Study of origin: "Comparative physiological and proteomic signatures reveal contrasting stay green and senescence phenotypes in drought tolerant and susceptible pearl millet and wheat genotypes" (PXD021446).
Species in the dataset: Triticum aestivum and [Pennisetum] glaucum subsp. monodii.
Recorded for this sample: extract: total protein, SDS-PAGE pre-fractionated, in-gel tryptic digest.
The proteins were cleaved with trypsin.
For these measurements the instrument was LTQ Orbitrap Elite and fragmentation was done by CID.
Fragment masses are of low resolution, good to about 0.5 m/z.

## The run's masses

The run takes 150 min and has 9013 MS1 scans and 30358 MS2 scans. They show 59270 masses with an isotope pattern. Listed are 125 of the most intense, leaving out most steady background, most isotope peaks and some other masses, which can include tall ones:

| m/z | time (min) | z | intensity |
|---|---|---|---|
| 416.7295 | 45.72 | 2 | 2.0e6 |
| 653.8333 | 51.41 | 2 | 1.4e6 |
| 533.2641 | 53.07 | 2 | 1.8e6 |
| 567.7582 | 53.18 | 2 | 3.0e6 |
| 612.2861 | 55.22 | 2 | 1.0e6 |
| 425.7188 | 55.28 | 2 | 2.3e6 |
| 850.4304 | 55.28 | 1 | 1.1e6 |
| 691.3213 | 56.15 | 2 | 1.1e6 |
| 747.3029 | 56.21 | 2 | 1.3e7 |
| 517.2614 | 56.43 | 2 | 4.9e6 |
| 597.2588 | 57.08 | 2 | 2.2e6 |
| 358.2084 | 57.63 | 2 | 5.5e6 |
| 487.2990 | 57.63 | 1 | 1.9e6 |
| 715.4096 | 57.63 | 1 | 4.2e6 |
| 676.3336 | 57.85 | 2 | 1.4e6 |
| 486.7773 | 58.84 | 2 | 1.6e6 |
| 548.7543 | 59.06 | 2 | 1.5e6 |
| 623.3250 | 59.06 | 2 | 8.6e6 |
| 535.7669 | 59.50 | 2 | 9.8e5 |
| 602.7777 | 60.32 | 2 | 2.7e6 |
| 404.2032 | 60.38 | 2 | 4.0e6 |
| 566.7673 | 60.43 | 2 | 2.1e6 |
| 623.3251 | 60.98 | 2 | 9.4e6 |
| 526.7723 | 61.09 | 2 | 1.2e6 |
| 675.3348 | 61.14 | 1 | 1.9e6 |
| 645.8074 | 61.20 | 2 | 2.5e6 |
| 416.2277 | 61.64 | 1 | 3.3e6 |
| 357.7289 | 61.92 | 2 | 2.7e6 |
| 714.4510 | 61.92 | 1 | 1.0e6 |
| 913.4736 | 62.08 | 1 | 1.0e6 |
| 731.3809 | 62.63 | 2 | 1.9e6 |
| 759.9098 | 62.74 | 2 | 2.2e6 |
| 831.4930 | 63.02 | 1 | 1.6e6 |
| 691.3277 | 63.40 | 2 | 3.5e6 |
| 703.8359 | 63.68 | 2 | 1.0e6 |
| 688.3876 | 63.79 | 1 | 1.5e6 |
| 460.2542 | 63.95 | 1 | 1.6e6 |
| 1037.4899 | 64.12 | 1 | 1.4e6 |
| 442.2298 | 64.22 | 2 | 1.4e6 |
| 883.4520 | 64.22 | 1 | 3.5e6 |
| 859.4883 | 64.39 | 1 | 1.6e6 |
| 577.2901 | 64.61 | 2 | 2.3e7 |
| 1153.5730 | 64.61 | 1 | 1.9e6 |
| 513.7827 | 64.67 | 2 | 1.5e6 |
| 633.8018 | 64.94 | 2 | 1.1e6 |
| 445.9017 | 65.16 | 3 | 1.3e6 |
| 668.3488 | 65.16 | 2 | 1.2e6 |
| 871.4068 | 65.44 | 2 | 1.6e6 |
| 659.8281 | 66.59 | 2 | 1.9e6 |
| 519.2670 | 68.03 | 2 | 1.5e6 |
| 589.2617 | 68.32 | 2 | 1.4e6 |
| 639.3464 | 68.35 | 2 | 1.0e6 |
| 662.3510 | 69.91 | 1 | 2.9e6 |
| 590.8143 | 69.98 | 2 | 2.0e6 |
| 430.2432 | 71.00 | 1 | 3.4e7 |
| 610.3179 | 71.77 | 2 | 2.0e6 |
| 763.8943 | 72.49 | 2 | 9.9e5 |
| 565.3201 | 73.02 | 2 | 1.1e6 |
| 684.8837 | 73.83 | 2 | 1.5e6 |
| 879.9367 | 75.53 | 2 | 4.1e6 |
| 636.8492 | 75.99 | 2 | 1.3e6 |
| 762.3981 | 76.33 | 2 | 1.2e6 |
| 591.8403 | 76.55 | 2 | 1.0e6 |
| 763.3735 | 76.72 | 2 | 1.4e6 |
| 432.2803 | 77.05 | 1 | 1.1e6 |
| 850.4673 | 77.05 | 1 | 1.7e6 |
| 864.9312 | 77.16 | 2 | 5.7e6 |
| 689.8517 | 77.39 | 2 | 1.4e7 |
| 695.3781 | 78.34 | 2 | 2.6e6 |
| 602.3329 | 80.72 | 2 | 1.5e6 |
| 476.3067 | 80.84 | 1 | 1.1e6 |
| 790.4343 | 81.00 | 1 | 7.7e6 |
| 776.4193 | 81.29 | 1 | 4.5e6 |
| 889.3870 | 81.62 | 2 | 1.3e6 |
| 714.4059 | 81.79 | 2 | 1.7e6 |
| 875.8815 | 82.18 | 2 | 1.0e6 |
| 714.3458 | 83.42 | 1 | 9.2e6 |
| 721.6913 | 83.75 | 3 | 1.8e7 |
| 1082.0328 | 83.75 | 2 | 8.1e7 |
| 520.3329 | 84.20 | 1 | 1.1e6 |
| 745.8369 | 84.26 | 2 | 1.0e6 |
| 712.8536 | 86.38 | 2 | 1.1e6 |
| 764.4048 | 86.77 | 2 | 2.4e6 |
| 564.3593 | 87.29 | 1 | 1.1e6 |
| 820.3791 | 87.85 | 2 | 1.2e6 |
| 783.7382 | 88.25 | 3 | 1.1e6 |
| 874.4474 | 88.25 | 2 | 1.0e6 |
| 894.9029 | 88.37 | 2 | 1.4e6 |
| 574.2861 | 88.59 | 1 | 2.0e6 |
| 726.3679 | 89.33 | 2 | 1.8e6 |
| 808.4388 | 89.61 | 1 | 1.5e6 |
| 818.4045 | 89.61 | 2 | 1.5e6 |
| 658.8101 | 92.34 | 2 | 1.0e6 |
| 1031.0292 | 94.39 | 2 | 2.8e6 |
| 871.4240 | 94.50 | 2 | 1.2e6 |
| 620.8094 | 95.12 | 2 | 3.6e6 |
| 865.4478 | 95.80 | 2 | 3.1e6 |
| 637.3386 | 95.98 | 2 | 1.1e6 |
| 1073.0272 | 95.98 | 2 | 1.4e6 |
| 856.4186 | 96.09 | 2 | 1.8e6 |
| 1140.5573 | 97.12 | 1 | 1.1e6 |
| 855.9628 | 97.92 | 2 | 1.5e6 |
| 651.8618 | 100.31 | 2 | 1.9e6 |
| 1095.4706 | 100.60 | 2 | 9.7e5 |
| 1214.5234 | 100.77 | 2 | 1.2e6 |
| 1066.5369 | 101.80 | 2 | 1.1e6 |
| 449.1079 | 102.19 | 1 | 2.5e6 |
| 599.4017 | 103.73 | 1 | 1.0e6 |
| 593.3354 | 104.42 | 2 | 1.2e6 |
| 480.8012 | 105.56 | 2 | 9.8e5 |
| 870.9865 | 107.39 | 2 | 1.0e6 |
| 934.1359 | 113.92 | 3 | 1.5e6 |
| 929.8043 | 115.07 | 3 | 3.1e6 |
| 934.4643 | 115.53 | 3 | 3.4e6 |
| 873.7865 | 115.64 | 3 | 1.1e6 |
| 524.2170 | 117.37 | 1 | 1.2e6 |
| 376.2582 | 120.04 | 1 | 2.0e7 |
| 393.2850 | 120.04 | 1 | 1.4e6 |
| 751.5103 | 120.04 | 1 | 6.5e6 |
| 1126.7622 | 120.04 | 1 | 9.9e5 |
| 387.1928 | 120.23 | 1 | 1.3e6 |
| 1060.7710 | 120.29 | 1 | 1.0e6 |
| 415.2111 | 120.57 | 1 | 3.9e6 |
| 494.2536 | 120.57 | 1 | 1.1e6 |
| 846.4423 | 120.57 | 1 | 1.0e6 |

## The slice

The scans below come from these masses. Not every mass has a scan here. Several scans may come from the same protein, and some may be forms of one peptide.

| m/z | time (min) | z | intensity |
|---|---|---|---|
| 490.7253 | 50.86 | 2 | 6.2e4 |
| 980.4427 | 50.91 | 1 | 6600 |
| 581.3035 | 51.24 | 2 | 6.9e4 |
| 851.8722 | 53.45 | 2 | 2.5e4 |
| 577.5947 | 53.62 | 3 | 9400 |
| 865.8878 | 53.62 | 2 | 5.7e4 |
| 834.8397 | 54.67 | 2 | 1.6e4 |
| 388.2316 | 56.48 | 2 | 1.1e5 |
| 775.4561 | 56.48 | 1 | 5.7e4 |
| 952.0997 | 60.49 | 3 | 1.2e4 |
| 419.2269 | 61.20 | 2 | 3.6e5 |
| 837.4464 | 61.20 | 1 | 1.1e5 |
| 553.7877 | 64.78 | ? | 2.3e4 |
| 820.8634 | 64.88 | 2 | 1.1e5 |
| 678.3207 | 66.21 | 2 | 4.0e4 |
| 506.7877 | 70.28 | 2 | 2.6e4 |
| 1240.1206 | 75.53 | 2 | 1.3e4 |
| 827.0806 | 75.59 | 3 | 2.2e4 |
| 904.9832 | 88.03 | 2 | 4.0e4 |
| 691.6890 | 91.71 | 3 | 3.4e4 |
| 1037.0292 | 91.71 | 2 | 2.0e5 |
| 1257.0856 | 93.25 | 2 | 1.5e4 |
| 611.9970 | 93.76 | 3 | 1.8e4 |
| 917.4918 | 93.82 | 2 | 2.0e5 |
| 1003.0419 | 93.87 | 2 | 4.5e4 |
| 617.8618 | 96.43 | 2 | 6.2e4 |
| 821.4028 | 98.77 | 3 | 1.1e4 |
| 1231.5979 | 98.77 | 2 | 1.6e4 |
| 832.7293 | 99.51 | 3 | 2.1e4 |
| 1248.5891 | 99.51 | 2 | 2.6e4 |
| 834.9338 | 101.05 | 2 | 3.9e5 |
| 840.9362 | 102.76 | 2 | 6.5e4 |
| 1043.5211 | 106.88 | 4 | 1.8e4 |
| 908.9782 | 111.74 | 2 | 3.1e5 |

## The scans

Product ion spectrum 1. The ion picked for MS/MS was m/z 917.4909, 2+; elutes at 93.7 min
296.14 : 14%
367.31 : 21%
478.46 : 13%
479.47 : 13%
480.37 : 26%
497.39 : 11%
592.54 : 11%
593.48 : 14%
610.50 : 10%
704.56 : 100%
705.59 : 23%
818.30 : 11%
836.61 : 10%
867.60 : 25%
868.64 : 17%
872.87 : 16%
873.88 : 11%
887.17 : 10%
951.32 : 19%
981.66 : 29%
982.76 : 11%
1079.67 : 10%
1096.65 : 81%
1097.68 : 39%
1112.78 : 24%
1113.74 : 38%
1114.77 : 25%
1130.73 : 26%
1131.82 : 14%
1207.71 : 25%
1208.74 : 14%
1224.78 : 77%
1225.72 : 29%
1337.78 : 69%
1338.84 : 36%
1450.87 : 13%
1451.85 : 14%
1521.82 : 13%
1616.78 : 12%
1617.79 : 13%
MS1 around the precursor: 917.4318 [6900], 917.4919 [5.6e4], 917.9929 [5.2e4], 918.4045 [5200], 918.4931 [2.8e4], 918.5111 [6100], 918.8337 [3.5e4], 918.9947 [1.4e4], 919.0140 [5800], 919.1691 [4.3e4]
Annotated peaks:
y4: 478.46
y6: 704.56
y7: 867.60
y8: 981.66
y9: 1096.65
y10: 1224.78
y11: 1337.78
y12: 1450.87
y13: 1521.82
y14++: 818.30
b5: 497.39
b6: 610.50
b10: 1130.73
y9-NH3: 1079.67
y10-NH3: 1207.71
b3-NH3: 296.14
b4-NH3: 367.31
b5-H2O: 479.47
b5-NH3: 480.37
b6-H2O: 592.54
b6-NH3: 593.48
b8-NH3: 836.61
b10-H2O: 1112.78
b10-NH3: 1113.74
y6 isotope: 705.59
y7 isotope: 868.64
y8 isotope: 982.76
y9 isotope: 1097.68
b10-NH3 isotope: 1114.77
b10 isotope: 1131.82
y10-NH3 isotope: 1208.74
y10 isotope: 1225.72
y11 isotope: 1338.84
y12 isotope: 1451.85
Proposed peptide: QALALLQDNYPEFIAK (secure, 99%)

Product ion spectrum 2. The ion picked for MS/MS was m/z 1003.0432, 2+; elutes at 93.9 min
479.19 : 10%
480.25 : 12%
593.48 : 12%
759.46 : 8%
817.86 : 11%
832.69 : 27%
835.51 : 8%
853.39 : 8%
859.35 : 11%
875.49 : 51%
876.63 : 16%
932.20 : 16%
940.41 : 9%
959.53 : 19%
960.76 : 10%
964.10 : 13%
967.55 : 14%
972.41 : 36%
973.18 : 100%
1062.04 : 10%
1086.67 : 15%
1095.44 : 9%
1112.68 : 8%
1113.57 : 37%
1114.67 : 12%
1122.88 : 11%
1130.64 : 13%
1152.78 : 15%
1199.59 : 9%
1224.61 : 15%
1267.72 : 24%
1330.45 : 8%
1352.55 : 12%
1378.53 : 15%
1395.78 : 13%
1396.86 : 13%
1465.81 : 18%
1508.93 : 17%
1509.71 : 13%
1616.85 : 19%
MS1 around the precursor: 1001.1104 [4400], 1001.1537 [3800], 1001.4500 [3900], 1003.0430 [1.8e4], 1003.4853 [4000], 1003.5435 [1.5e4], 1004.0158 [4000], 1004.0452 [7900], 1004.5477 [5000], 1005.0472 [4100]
Annotated peaks:
y7: 875.49
y9: 1152.78
y10: 1267.72
y11: 1395.78
y12: 1508.93
b9: 967.55
b10: 1130.64
b14: 1616.85
b5-NH3: 480.25
b6-NH3: 593.48
b8-H2O: 835.51
b10-H2O: 1112.68
b10-NH3: 1113.57
y7 isotope: 876.63
b10-NH3 isotope: 1114.67
y11 isotope: 1396.86
Proposed peptide: QALALLQDNYPEFIAK(+43.01)K (uncertain, 40%); alternatively anything else (uncertain, 60%)

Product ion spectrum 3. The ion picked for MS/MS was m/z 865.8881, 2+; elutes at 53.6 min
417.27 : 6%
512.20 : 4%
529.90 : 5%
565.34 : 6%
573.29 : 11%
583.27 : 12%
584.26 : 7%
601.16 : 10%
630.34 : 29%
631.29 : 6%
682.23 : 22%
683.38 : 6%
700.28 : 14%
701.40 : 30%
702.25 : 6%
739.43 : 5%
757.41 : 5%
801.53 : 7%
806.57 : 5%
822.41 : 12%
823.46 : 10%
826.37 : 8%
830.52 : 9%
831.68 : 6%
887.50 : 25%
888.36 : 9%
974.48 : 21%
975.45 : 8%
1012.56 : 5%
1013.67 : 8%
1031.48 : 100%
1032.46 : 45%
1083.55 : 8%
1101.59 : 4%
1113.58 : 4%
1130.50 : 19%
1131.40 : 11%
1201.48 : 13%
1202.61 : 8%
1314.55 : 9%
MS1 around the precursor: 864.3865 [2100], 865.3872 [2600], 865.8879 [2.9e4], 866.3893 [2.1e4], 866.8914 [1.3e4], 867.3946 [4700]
Annotated peaks:
y4: 417.27
y6: 573.29
y7: 630.34
y8: 701.40
y9: 830.52
y10: 887.50
y11: 974.48
y12: 1031.48
y13: 1130.50
y14: 1201.48
b8: 601.16
b9: 700.28
b10: 757.41
b14: 1101.59
b17: 1314.55
y13-NH3: 1113.58
b7-H2O: 512.20
b8-H2O: 583.27
b9-H2O: 682.23
b10-H2O: 739.43
b11-H2O: 826.37
b14-H2O: 1083.55
y7 isotope: 631.29
y8 isotope: 702.25
y9 isotope: 831.68
y10 isotope: 888.36
y11 isotope: 975.45
y12 isotope: 1032.46
y13 isotope: 1131.40
y14 isotope: 1202.61
Proposed peptide: DGGGGGEAVGSGEAGGVQGGR (secure, 99%)

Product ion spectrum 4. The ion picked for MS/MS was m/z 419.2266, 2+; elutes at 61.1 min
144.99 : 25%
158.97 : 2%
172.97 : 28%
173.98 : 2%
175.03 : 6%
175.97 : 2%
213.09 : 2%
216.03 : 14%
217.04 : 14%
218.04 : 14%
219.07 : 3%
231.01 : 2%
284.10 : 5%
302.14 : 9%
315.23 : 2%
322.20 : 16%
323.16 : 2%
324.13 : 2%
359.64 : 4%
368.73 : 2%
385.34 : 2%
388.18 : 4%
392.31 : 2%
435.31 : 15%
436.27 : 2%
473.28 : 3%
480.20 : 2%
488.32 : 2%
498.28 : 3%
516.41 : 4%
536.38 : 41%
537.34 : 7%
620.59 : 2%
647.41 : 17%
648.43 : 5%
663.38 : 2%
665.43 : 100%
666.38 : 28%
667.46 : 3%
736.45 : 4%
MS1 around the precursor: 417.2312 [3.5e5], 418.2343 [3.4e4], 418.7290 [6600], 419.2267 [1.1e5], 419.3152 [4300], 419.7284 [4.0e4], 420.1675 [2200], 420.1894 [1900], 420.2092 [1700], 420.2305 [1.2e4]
Annotated peaks:
y1: 175.03
y2: 322.20
y3: 435.31
y4: 536.38
y5: 665.43
y6: 736.45
y6++: 368.73
b2: 172.97
b3: 302.14
b5: 516.41
b6: 663.38
y5-H2O: 647.41
b3-H2O: 284.10
b4-H2O: 385.34
b5-H2O: 498.28
a2: 144.99
y3 isotope: 436.27
y4 isotope: 537.34
y5 isotope: 666.38
Proposed peptide: TAETLFR (secure, 99%)

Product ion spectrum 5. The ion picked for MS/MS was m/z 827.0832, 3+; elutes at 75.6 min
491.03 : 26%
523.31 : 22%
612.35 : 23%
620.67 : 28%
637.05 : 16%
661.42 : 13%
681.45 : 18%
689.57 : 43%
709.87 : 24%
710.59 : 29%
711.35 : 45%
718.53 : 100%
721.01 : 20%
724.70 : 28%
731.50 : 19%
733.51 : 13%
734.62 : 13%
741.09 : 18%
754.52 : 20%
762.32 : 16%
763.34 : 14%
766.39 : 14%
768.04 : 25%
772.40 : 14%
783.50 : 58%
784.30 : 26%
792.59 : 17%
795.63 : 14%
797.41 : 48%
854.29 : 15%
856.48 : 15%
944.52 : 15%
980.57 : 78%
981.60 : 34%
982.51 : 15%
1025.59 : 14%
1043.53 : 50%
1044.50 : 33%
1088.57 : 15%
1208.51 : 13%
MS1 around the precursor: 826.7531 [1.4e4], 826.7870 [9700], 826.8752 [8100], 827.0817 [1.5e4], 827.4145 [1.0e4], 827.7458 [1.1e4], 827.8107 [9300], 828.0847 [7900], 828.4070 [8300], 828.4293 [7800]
Annotated peaks:
y6: 612.35
y8: 754.52
y10: 980.57
y10++: 491.03
y15++: 718.53
y16++: 768.04
b7: 772.40
b9: 944.52
b10: 1043.53
b10-H2O: 1025.59
b15-H2O++: 741.09
y18++ or b17-H2O++: 854.29
y10 isotope: 981.60
b10 isotope: 1044.50
Proposed peptide: TVEAIEETAVPAASEPEAAPAAEPK isolated at M+1 (probable, 90%)

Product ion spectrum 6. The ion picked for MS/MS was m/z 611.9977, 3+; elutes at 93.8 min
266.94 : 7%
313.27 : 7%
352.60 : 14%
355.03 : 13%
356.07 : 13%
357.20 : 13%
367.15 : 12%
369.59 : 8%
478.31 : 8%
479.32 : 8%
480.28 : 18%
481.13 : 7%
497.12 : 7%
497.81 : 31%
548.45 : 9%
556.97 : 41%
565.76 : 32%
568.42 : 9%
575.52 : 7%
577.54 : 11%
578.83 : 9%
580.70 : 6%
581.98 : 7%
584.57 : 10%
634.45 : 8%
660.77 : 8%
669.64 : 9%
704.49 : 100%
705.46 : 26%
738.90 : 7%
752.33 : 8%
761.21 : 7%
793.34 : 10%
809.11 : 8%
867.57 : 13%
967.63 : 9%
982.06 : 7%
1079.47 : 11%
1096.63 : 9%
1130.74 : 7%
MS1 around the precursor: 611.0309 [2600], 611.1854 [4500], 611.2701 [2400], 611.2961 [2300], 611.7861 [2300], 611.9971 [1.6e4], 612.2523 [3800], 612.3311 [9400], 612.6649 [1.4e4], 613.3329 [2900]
The same neutral mass as scan 1, in a different charge state and at about the same time. Recurring here: that scan's b10, y4, y6, y7 and y9.
Annotated peaks:
y4: 478.31
y6: 704.49
y7: 867.57
y9: 1096.63
y11++: 669.64
b9: 967.63
b10: 1130.74
b10++: 565.76
b5-H2O: 479.32
b5-NH3: 480.28
b10-H2O++: 556.97
b14++ or y14-H2O++: 809.11
b5-NH3 isotope: 481.13
y6 isotope: 705.46
Proposed peptide: QALALLQDNYPEFIAK (probable, 90%)

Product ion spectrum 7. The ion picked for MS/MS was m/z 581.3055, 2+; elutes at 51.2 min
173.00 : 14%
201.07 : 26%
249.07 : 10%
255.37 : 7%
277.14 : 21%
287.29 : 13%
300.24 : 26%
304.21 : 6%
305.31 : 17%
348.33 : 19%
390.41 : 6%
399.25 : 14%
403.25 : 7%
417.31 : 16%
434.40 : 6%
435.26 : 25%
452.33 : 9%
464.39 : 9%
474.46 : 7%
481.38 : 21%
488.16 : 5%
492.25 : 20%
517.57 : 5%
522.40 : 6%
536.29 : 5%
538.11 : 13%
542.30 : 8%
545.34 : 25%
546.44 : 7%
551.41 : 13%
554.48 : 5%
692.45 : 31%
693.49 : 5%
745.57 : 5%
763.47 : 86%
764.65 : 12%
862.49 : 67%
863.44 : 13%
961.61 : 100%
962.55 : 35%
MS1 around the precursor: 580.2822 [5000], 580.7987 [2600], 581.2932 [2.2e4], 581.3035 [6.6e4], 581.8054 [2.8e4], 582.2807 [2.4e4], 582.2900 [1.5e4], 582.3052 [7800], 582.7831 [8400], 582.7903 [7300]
Annotated peaks:
y3: 305.31
y4: 434.40
y6: 692.45
y7: 763.47
y8: 862.49
y9: 961.61
y9++: 481.38
b2: 201.07
b3: 300.24
b4: 399.25
y3-H2O: 287.29
y4-NH3: 417.31
y5-H2O: 545.34
y7-H2O: 745.57
b5-H2O: 452.33
y5-H2O isotope: 546.44
y6 isotope: 693.49
y7 isotope: 764.65
y8 isotope: 863.44
y9 isotope: 962.55
Proposed peptide: TVVVAEEEGTK (secure, 99%)

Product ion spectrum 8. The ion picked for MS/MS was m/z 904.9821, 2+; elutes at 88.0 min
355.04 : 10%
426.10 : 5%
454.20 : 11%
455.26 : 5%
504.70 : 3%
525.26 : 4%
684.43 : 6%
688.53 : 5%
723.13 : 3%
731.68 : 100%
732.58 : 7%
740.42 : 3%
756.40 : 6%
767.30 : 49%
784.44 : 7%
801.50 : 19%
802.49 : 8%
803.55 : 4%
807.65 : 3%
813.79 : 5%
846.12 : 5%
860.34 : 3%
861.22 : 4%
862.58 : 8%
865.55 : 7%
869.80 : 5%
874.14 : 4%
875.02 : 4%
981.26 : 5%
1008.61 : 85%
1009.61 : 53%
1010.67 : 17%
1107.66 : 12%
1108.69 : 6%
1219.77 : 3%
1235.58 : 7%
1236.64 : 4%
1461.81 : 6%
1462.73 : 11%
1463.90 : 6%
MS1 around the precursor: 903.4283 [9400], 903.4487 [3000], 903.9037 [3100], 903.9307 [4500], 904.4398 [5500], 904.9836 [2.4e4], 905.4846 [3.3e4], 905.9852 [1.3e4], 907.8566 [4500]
Annotated peaks:
y9: 1008.61
y10: 1107.66
y11: 1235.58
y13: 1461.81
y13++: 731.68
y14++: 767.30
b7: 801.50
b7-NH3: 784.44
b7 isotope: 802.49
y9 isotope: 1009.61
y11 isotope: 1236.64
Proposed peptide: YIAPEQVPVQFGGLYK (probable, 90%)

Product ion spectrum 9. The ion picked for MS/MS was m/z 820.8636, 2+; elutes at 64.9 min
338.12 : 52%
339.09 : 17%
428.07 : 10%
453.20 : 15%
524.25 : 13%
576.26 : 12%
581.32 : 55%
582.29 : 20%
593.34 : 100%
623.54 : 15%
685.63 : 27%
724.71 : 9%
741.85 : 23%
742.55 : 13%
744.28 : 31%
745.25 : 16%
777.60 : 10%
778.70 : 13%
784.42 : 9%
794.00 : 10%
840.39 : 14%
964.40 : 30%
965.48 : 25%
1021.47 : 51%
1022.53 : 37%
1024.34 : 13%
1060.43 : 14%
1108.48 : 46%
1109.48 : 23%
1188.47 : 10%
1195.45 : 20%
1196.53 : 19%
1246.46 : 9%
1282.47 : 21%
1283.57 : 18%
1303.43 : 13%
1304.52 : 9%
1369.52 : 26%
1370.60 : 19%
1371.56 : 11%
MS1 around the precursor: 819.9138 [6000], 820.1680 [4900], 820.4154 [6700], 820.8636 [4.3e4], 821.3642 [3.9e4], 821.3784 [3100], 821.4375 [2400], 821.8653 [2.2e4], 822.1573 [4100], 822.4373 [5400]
Annotated peaks:
y2: 338.12
y3: 453.20
y4: 524.25
y5: 581.32
y6: 744.28
y8: 964.40
y9: 1021.47
y10: 1108.48
y11: 1195.45
y12: 1282.47
y13: 1369.52
y14++: 741.85
y15++: 777.60
b9: 840.39
b11: 1060.43
b13: 1188.47
b14: 1303.43
y5 isotope: 582.29
y6 isotope: 745.25
y9 isotope: 1022.53
y10 isotope: 1109.48
y11 isotope: 1196.53
y12 isotope: 1283.57
b14 isotope: 1304.52
y13 isotope: 1370.60
Proposed peptide: SAISSSSGYGYGADYR (secure, 99%)

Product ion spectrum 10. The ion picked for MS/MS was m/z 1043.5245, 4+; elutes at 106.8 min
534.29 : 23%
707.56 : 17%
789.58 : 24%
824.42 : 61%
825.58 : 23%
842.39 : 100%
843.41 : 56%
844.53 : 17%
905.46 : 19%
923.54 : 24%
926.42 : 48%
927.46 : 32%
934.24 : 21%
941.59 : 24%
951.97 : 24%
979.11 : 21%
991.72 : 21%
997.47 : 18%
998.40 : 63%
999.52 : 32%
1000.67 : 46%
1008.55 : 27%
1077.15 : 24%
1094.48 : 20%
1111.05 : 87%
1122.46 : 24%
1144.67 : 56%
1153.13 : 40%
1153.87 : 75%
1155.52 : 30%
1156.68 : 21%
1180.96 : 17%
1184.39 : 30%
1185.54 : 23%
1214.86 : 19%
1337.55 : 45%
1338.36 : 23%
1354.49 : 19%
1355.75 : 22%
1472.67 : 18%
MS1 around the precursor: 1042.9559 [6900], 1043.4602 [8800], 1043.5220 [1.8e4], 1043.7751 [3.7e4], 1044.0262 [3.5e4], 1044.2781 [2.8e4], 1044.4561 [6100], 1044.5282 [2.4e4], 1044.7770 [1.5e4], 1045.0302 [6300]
Annotated peaks: none
Proposed peptide: unassigned

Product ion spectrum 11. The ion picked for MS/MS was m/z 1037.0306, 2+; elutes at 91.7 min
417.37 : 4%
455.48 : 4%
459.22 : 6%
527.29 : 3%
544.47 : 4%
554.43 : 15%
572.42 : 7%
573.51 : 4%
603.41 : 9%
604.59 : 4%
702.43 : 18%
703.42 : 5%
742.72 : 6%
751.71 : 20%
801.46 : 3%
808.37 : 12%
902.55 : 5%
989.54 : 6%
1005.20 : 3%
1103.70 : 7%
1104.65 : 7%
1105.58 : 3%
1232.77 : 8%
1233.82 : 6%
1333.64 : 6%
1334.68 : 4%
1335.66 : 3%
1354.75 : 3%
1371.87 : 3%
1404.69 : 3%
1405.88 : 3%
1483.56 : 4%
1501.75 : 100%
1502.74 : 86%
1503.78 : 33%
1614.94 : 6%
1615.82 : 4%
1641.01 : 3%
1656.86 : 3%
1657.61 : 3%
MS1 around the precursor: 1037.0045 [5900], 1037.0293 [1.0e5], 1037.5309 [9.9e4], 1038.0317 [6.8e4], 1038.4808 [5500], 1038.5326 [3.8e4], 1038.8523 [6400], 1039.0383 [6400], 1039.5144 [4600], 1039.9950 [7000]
Annotated peaks:
y3: 417.37
y4: 603.41
y5: 702.43
y6: 801.46
y7: 902.55
y8: 989.54
y9: 1103.70
y10: 1232.77
y11: 1333.64
y12: 1404.69
y13: 1501.75
y13++: 751.71
y14: 1614.94
y14++: 808.37
b4: 459.22
b5: 572.42
b13: 1371.87
b15: 1656.86
b5-H2O: 554.43
b13-NH3: 1354.75
a5: 544.47
y4 isotope: 604.59
y5 isotope: 703.42
y10 isotope: 1233.82
y11 isotope: 1334.68
y12 isotope: 1405.88
y13 isotope: 1502.74
y14 isotope: 1615.82
Proposed peptide: ETVEIPATENSTVVWELR (secure, 99%)

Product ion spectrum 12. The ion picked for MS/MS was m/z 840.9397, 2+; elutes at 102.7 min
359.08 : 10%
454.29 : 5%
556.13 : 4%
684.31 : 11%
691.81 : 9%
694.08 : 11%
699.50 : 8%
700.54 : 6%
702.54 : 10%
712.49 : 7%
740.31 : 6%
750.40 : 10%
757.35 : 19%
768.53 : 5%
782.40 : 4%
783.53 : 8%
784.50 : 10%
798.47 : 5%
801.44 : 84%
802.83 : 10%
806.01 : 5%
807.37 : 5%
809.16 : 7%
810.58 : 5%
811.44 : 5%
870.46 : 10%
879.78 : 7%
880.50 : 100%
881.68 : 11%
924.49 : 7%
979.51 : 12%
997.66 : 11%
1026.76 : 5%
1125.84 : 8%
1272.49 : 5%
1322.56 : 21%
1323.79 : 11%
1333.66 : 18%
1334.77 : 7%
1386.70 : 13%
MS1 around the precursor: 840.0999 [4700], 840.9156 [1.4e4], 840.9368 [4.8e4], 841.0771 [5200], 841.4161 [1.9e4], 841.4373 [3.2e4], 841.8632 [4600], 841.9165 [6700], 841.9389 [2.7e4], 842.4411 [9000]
Against scan 8, this peptide measures about 128.08 Da lighter. The peaks in common include scan 8's b7. Moved by the same mass: scan 8's y9 to 880.50 (y8 here), y10 to 979.51 (y9 here), y13 to 1333.66 (y12 here).
Annotated peaks:
y7: 783.53
y8: 880.50
y9: 979.51
y12: 1333.66
b6: 702.54
b7: 801.44
b9: 997.66
b10: 1125.84
b11: 1272.49
b13: 1386.70
b7-NH3: 784.50
a8: 870.46
y6 or b6-H2O: 684.31
y8 isotope: 881.68
y12 isotope: 1334.77
Proposed peptide: YIAPEQVPVQFGGLY (secure, 99%)

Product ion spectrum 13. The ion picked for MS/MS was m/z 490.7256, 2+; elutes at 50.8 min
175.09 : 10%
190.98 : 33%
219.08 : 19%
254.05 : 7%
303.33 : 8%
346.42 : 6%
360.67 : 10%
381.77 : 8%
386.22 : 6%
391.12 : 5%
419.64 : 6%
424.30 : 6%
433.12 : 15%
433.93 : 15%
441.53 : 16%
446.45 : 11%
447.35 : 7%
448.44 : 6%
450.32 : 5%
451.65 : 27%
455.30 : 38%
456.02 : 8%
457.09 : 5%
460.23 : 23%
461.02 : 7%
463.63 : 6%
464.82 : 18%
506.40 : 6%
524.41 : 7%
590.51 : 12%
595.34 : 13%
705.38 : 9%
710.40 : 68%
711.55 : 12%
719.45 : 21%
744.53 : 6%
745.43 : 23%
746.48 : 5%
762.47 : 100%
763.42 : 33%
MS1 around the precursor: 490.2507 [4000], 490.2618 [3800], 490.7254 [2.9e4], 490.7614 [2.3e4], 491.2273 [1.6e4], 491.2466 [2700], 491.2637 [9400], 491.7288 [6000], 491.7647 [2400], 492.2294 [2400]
Annotated peaks:
y1: 175.09
y2: 346.42
y4: 590.51
y5: 705.38
y6: 762.47
y6++: 381.77
y7++: 455.30
b2: 219.08
b4: 391.12
b5: 506.40
y6-H2O: 744.53
y6-NH3: 745.43
y7-H2O++: 446.45
a2: 190.98
y6-NH3 isotope: 746.48
y6 isotope: 763.42
Proposed peptide: AFGDDEK(+43.01)R (probable, 85%); alternatively anything else (outside chance, 15%)

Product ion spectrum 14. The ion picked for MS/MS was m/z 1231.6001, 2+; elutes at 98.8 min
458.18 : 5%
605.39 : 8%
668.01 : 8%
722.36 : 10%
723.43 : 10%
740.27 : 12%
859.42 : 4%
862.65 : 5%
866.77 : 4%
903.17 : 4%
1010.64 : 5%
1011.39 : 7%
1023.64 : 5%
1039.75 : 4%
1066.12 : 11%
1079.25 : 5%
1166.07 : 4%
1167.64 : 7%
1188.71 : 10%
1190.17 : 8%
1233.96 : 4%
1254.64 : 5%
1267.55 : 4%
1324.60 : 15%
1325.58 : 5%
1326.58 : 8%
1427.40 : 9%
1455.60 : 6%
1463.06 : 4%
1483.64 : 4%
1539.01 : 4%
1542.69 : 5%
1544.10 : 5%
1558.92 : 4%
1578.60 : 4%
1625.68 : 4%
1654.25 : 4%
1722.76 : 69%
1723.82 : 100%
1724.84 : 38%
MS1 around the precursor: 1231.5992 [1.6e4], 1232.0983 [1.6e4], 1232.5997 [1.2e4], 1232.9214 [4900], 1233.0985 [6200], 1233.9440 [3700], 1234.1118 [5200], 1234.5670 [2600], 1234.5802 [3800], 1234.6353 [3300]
Annotated peaks:
y8: 1023.64
y10: 1267.55
y11: 1324.60
y14: 1625.68
y15: 1722.76
y18++: 1010.64
b7: 740.27
b7-H2O: 722.36
y11 isotope: 1325.58
Proposed peptide: EANQPTVPSTIGDELEINTFMR (probable, 90%)

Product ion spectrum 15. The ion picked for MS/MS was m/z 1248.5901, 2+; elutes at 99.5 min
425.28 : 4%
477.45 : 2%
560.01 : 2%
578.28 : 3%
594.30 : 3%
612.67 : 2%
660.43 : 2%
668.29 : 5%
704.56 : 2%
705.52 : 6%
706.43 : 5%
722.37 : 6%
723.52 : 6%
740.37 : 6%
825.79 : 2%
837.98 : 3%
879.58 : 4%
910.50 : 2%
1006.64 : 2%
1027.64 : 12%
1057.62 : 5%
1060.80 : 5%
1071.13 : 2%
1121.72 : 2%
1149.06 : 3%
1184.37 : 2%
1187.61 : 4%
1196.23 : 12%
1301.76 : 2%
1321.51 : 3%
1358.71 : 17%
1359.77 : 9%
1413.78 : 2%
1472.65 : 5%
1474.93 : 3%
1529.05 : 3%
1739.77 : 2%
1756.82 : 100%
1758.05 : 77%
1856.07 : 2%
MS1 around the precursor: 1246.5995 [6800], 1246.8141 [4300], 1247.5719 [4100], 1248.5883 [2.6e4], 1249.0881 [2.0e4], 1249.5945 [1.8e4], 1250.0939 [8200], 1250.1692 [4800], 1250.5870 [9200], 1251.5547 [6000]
Annotated peaks:
y5: 668.29
y7: 910.50
y8: 1057.62
y10: 1301.76
y11: 1358.71
y15: 1756.82
y18++: 1027.64
b7: 740.37
y15-NH3: 1739.77
b4-H2O: 425.28
b7-H2O: 722.37
y11 isotope: 1359.77
Proposed peptide: EANQPTVPSTIGDEFEINTFMR (probable, 90%)

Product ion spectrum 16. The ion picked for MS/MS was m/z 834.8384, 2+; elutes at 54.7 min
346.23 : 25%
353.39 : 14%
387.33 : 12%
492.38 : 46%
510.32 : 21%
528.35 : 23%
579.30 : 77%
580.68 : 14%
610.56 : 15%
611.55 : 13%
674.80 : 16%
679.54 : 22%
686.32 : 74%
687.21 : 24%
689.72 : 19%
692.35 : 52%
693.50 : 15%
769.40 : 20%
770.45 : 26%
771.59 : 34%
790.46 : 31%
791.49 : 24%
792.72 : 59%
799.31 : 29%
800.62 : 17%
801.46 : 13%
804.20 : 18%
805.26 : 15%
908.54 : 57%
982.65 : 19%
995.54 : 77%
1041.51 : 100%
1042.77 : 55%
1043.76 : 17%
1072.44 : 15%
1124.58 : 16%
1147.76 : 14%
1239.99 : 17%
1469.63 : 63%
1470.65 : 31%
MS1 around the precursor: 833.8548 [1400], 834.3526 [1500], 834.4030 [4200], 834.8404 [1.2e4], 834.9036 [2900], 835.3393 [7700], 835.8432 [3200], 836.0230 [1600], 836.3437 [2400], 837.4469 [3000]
Annotated peaks:
y4: 492.38
y5: 579.30
y6: 692.35
y8: 908.54
y9: 995.54
y10: 1124.58
y13: 1469.63
y14++: 799.31
y3-H2O: 387.33
b5-NH3: 528.35
b10-H2O: 1072.44
y6 isotope: 693.50
y13 isotope: 1470.65
Proposed peptide: AQDDDESSELSSEEK (secure, 99%)

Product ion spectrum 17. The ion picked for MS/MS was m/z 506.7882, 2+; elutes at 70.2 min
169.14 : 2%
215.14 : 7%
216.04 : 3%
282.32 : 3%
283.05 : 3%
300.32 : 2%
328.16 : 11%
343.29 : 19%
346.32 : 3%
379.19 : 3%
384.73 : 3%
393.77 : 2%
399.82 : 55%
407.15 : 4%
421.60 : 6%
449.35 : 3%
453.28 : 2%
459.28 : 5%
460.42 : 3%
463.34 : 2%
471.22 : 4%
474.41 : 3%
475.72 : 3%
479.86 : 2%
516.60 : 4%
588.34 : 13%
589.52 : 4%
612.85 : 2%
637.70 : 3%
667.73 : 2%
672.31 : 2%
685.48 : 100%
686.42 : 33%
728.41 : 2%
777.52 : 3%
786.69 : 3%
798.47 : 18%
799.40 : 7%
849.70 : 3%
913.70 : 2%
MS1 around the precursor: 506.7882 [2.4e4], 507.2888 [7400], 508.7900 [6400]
Annotated peaks:
y3: 346.32
y4: 459.28
y5: 588.34
y6: 685.48
y6++: 343.29
y7: 798.47
y7++: 399.82
b2: 215.14
b3: 328.16
b4-H2O: 407.15
b7-H2O: 777.52
a3: 300.32
y5 isotope: 589.52
y6 isotope: 686.42
y7 isotope: 799.40
Proposed peptide: VDLPEIQAK (secure, 99%)

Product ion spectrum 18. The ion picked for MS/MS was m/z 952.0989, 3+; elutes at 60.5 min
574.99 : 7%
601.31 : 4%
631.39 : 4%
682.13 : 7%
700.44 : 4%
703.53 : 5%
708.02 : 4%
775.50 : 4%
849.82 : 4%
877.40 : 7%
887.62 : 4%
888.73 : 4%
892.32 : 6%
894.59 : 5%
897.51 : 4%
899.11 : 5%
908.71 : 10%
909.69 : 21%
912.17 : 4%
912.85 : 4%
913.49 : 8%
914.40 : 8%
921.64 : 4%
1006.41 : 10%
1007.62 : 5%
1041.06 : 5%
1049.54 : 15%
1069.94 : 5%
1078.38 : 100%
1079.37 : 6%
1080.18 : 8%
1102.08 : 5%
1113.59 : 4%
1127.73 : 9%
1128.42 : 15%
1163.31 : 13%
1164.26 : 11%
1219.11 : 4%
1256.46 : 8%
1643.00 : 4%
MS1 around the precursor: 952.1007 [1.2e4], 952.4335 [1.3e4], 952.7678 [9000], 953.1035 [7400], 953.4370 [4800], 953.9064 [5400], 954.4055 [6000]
Annotated peaks:
y7: 631.39
y19++: 877.40
y20++: 912.85
y22++: 1006.41
y23++: 1049.54
y24++: 1078.38
y25++: 1127.73
y26++: 1163.31
b8: 601.31
Proposed peptide: DGGGGGEAVGSGEAGGVQGGRDVPAEPADGSGK (probable, 90%)

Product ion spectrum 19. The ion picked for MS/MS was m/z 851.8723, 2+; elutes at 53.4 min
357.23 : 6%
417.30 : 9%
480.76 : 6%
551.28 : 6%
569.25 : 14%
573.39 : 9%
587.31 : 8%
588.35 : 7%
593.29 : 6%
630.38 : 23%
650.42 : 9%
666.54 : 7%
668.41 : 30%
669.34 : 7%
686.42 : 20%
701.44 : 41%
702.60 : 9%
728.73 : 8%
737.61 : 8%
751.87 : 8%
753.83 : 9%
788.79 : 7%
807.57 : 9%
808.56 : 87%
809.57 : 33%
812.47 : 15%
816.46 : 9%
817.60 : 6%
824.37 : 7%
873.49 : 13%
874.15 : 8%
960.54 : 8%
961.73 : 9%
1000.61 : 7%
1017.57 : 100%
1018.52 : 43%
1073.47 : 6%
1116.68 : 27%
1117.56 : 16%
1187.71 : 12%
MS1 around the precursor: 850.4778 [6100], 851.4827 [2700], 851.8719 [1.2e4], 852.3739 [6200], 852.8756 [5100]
Annotated peaks:
y4: 417.30
y6: 573.39
y7: 630.38
y8: 701.44
y9: 816.46
y10: 873.49
y11: 960.54
y11++: 480.76
y12: 1017.57
y13: 1116.68
y14: 1187.71
y18++: 737.61
b8: 587.31
b9: 686.42
b14: 1073.47
y12-NH3: 1000.61
b8-H2O: 569.25
b9-H2O: 668.41
b11-H2O: 812.47
y8 isotope: 702.60
y9 isotope: 817.60
y12 isotope: 1018.52
y13 isotope: 1117.56
Proposed peptide: DGGGGGDAVGSGDAGGVQGGR (secure, 99%)

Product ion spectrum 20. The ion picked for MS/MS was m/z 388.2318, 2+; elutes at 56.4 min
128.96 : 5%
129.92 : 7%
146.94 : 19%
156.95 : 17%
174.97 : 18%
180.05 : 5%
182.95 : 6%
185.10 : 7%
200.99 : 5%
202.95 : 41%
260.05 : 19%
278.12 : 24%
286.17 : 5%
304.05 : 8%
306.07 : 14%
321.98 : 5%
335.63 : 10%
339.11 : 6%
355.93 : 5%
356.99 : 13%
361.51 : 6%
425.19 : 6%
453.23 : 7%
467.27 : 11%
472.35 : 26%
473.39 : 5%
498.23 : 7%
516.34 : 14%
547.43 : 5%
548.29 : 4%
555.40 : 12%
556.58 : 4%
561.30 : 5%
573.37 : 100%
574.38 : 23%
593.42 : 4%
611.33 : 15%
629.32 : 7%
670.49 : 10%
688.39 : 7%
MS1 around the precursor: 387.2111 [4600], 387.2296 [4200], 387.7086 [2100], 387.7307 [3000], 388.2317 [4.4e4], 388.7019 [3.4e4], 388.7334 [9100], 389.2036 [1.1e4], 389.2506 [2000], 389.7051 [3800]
Annotated peaks:
y1: 146.94
y2: 260.05
y4: 472.35
y5: 573.37
y6: 688.39
b2: 202.95
b3: 304.05
b5: 516.34
b6: 629.32
y5-H2O: 555.40
y5-H2O++: 278.12
b2-H2O: 185.10
b3-H2O: 286.17
b5-H2O: 498.23
b6-H2O: 611.33
a2: 174.97
y4 isotope: 473.39
y5-H2O isotope: 556.58
y5 isotope: 574.38
Proposed peptide: SDTVLLK (secure, 99%)

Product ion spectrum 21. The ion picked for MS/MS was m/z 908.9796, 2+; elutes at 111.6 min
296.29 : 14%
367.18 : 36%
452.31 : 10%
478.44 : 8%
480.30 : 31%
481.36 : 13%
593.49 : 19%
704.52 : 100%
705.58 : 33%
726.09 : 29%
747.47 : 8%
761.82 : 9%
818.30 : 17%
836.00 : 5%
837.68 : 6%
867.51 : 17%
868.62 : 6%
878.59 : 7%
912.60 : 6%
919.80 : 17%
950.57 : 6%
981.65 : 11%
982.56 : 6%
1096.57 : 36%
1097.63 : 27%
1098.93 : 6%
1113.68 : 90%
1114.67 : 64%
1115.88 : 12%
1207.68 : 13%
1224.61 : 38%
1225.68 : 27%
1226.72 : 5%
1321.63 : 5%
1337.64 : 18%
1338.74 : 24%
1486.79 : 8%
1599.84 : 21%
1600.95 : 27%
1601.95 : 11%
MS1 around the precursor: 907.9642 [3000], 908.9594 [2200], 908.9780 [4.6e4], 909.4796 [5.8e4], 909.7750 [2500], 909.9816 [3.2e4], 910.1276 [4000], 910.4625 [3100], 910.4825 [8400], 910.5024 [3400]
Against scan 1, this peptide measures about 17.02 Da lighter. Recurring here: that scan's y4, y6, y7, y8, y9, y10 and y11. Moved by the same mass: that scan's b5 to 480.30, b6 to 593.49, b10 to 1113.68.
Annotated peaks:
y4: 478.44
y6: 704.52
y7: 867.51
y8: 981.65
y9: 1096.57
y10: 1224.61
y11: 1337.64
y12++: 726.09
y13++: 761.82
b3: 296.29
b4: 367.18
b5: 480.30
b6: 593.49
b9: 950.57
b10: 1113.68
b13: 1486.79
b14: 1599.84
y10-NH3: 1207.68
b12-H2O: 1321.63
a5: 452.31
y14++ or b8-H2O: 818.30
b5 isotope: 481.36
y6 isotope: 705.58
y7 isotope: 868.62
y8 isotope: 982.56
y9 isotope: 1097.63
b10 isotope: 1114.67
y10 isotope: 1225.68
Proposed peptide: (-17.03)-QALALLQDNYPEFIAK (secure, 99%)

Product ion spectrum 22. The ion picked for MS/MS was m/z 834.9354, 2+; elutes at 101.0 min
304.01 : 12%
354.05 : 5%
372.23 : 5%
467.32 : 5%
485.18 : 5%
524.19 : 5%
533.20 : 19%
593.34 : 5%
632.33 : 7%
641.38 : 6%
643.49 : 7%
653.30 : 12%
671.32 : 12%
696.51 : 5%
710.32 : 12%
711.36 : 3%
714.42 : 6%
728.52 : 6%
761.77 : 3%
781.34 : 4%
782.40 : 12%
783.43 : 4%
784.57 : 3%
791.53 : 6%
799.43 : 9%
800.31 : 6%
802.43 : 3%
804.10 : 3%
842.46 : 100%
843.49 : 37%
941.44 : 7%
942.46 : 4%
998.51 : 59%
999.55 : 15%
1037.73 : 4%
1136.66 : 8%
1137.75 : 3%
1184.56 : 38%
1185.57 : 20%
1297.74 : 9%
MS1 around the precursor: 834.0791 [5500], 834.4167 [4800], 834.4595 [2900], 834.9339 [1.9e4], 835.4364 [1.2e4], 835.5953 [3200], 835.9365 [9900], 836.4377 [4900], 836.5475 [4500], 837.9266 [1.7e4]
Annotated peaks:
y2: 304.01
y5: 533.20
y6: 632.33
y8: 842.46
y9: 941.44
y10: 998.51
y11: 1184.56
y12: 1297.74
b3: 372.23
b4: 485.18
b5: 671.32
b9: 1037.73
b10: 1136.66
b3-H2O: 354.05
b4-H2O: 467.32
b5-H2O: 653.30
b6-H2O: 710.32
a7: 799.43
y8 isotope: 843.49
y9 isotope: 942.46
y10 isotope: 999.55
b10 isotope: 1137.75
y11 isotope: 1185.57
Proposed peptide: EELIWGVPLVGGDER (secure, 99%)

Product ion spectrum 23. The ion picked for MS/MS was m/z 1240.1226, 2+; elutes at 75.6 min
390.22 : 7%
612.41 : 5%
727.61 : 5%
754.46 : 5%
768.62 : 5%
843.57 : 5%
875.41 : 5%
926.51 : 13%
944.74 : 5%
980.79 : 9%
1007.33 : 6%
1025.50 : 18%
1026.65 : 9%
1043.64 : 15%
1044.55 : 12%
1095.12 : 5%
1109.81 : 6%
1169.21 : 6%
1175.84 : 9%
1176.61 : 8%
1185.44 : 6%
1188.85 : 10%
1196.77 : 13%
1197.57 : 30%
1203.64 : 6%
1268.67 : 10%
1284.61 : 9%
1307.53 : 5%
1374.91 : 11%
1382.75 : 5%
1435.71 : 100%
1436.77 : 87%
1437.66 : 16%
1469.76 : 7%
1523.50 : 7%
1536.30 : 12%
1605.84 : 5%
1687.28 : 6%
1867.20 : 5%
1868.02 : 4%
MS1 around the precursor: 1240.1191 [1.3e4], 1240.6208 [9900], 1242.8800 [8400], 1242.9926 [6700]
Annotated peaks:
y6: 612.41
y10: 980.79
y11: 1109.81
y12: 1196.77
y15: 1435.71
y17: 1605.84
b9: 944.74
b10: 1043.64
b19: 1867.20
b9-H2O: 926.51
b10-H2O: 1025.50
b10-H2O isotope: 1026.65
b10 isotope: 1044.55
y15 isotope: 1436.77
b19 isotope: 1868.02
Proposed peptide: TVEAIEETAVPAASEPEAAPAAEPK isolated at M+1 (probable, 90%)

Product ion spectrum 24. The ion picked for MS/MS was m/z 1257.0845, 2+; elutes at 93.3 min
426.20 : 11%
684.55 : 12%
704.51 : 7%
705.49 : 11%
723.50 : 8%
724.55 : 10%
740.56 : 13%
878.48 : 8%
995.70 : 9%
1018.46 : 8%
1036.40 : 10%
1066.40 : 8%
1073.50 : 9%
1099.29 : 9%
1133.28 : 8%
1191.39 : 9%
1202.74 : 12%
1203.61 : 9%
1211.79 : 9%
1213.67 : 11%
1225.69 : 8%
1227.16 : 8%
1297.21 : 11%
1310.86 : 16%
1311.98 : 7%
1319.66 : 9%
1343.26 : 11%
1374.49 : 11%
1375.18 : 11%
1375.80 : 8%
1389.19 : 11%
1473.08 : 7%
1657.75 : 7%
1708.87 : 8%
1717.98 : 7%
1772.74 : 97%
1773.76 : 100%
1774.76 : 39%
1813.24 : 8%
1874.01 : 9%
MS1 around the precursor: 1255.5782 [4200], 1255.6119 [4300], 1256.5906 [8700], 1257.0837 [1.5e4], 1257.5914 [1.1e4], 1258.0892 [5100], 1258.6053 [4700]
Annotated peaks:
y5: 684.55
y8: 1073.50
y9: 1202.74
y11: 1374.49
y15: 1772.74
b7: 740.56
b13: 1310.86
y14-H2O: 1657.75
b4-NH3: 426.20
b7-NH3: 723.50
y9 isotope: 1203.61
b13 isotope: 1311.98
y15 isotope: 1773.76
Proposed peptide: EANQPTVPSTIGDEFEINTFM(+15.99)R isolated at M+1 (favoured, 80%); alternatively EAN(+0.98)QPTVPSTIGDEFEINTFM(+15.99)R (outside chance, 5%); alternatively anything else (outside chance, 15%)
The 1 Da shift has two readings: isotope or deamidation.

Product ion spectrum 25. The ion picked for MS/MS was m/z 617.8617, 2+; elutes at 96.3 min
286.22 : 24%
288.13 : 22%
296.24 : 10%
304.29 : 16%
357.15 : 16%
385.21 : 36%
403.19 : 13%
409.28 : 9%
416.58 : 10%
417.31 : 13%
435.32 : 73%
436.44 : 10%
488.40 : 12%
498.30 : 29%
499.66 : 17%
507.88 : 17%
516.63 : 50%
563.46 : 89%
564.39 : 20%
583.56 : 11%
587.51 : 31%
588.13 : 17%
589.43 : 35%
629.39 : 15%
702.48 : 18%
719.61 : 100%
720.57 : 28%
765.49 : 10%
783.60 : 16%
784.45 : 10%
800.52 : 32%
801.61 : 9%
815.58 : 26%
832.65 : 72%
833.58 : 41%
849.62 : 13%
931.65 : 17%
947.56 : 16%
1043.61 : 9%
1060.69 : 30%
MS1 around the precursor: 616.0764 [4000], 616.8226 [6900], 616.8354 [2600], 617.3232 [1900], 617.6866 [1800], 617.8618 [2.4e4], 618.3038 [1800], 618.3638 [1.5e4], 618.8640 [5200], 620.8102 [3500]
Against scan 20, this peptide measures about 459.26 Da heavier. The peaks in common include that scan's b3 and b6. Moved by the same mass: that scan's y2 to 719.61 (y5 here), y4 to 931.65 (y7 here).
Annotated peaks:
y2: 288.13
y3: 435.32
y5: 719.61
y6: 832.65
y7: 931.65
b3: 304.29
b4: 403.19
b6: 629.39
b7: 800.52
b8: 947.56
b9: 1060.69
y3-H2O: 417.31
y4-NH3: 589.43
y5-NH3: 702.48
y6-NH3: 815.58
b3-H2O: 286.22
b4-H2O: 385.21
b5-H2O: 498.30
b9-NH3: 1043.61
y3 isotope: 436.44
y5 isotope: 720.57
b7 isotope: 801.61
y6 isotope: 833.58
Proposed peptide: SDTVLLK(+43.01)FLR (probable, 90%)

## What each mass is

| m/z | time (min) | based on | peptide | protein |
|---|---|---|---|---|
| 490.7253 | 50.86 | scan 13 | AFGDDEK(+43.01)R | CRAL-TRIO domain-containing protein (A0A9R1DEE9) |
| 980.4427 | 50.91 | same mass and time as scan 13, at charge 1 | AFGDDEK(+43.01)R | CRAL-TRIO domain-containing protein (A0A9R1DEE9) |
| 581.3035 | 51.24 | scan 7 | TVVVAEEEGTK | CRAL-TRIO domain-containing protein (A0A9R1DEE9) |
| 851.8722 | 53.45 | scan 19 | DGGGGGDAVGSGDAGGVQGGR | a variant or close relative of RRM domain-containing protein (A0A3B6TMF0) |
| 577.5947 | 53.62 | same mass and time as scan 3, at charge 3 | DGGGGGEAVGSGEAGGVQGGR | RRM domain-containing protein (A0A3B6TMF0) |
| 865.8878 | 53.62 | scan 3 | DGGGGGEAVGSGEAGGVQGGR | RRM domain-containing protein (A0A3B6TMF0) |
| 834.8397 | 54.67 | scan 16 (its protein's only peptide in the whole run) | AQDDDESSELSSEEK | Metal-nicotianamine transporter YSL6 (A0A3B6DE65) (rests on one peptide) |
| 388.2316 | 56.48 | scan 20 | SDTVLLK | CRAL-TRIO domain-containing protein (A0A9R1DEE9) |
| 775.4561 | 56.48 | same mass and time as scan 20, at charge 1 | SDTVLLK | CRAL-TRIO domain-containing protein (A0A9R1DEE9) |
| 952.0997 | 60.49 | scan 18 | DGGGGGEAVGSGEAGGVQGGRDVPAEPADGSGK | RRM domain-containing protein (A0A3B6TMF0) |
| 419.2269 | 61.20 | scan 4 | TAETLFR | CRAL-TRIO domain-containing protein (A0A9R1DEE9) |
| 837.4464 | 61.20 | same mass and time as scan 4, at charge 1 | TAETLFR | CRAL-TRIO domain-containing protein (A0A9R1DEE9) |
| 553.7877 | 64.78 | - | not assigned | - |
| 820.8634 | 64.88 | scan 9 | SAISSSSGYGYGADYR | RRM domain-containing protein (A0A3B6TMF0) |
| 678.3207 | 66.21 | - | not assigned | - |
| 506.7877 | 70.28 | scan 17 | VDLPEIQAK | hydroxyacylglutathione hydrolase (A0A3B6HUX1) |
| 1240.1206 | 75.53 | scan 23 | TVEAIEETAVPAASEPEAAPAAEPK isolated at M+1 | CRAL-TRIO domain-containing protein (A0A9R1DEE9) |
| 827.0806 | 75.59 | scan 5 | TVEAIEETAVPAASEPEAAPAAEPK isolated at M+1 | CRAL-TRIO domain-containing protein (A0A9R1DEE9) |
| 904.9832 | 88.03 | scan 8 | YIAPEQVPVQFGGLYK | CRAL-TRIO domain-containing protein (A0A9R1DEE9) |
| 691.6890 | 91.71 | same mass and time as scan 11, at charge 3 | ETVEIPATENSTVVWELR | CRAL-TRIO domain-containing protein (A0A9R1DEE9) |
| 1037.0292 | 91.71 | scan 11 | ETVEIPATENSTVVWELR | CRAL-TRIO domain-containing protein (A0A9R1DEE9) |
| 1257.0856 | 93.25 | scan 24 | EANQPTVPSTIGDEFEINTFM(+15.99)R isolated at M+1 (uncertain) | hydroxyacylglutathione hydrolase (A0A3B6HUX1) |
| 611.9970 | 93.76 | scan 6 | QALALLQDNYPEFIAK | CRAL-TRIO domain-containing protein (A0A9R1DEE9) |
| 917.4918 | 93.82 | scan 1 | QALALLQDNYPEFIAK | CRAL-TRIO domain-containing protein (A0A9R1DEE9) |
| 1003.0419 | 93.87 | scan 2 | QALALLQDNYPEFIAK(+43.01)K (only a guess) | CRAL-TRIO domain-containing protein (A0A9R1DEE9), if the peptide is right |
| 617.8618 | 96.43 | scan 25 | SDTVLLK(+43.01)FLR | CRAL-TRIO domain-containing protein (A0A9R1DEE9) |
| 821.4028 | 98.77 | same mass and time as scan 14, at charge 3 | EANQPTVPSTIGDELEINTFMR | a variant or close relative of hydroxyacylglutathione hydrolase (A0A3B6HUX1) |
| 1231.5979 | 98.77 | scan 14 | EANQPTVPSTIGDELEINTFMR | a variant or close relative of hydroxyacylglutathione hydrolase (A0A3B6HUX1) |
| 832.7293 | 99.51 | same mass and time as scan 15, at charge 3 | EANQPTVPSTIGDEFEINTFMR | hydroxyacylglutathione hydrolase (A0A3B6HUX1) |
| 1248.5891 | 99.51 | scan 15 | EANQPTVPSTIGDEFEINTFMR | hydroxyacylglutathione hydrolase (A0A3B6HUX1) |
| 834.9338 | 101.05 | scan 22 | EELIWGVPLVGGDER | CRAL-TRIO domain-containing protein (A0A9R1DEE9) |
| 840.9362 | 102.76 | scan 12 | YIAPEQVPVQFGGLY | CRAL-TRIO domain-containing protein (A0A9R1DEE9) |
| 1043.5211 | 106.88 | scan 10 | not assigned | - |
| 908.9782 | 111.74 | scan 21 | (-17.03)-QALALLQDNYPEFIAK | CRAL-TRIO domain-containing protein (A0A9R1DEE9) |

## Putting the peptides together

- Scans 1, 4, 5, 6, 7, 8, 11, 12, 13, 20, 21, 22, 23 and 25: 11 peptides of CRAL-TRIO domain-containing protein (CFC21_007516, A0A9R1DEE9, Triticum aestivum). These scans cover residues 229-289, 360-367, 418-433, 470-492 and 515-532 of its 610 residues. Scan 2 may belong here too.
- Scans 3, 9, 18 and 19: 4 peptides of RRM domain-containing protein (A0A3B6TMF0, Triticum aestivum) or of its close relatives.
- Scans 14, 15, 17 and 24: 3 peptides of hydroxyacylglutathione hydrolase (LOC123085775, A0A3B6HUX1, Triticum aestivum) or of its close relatives.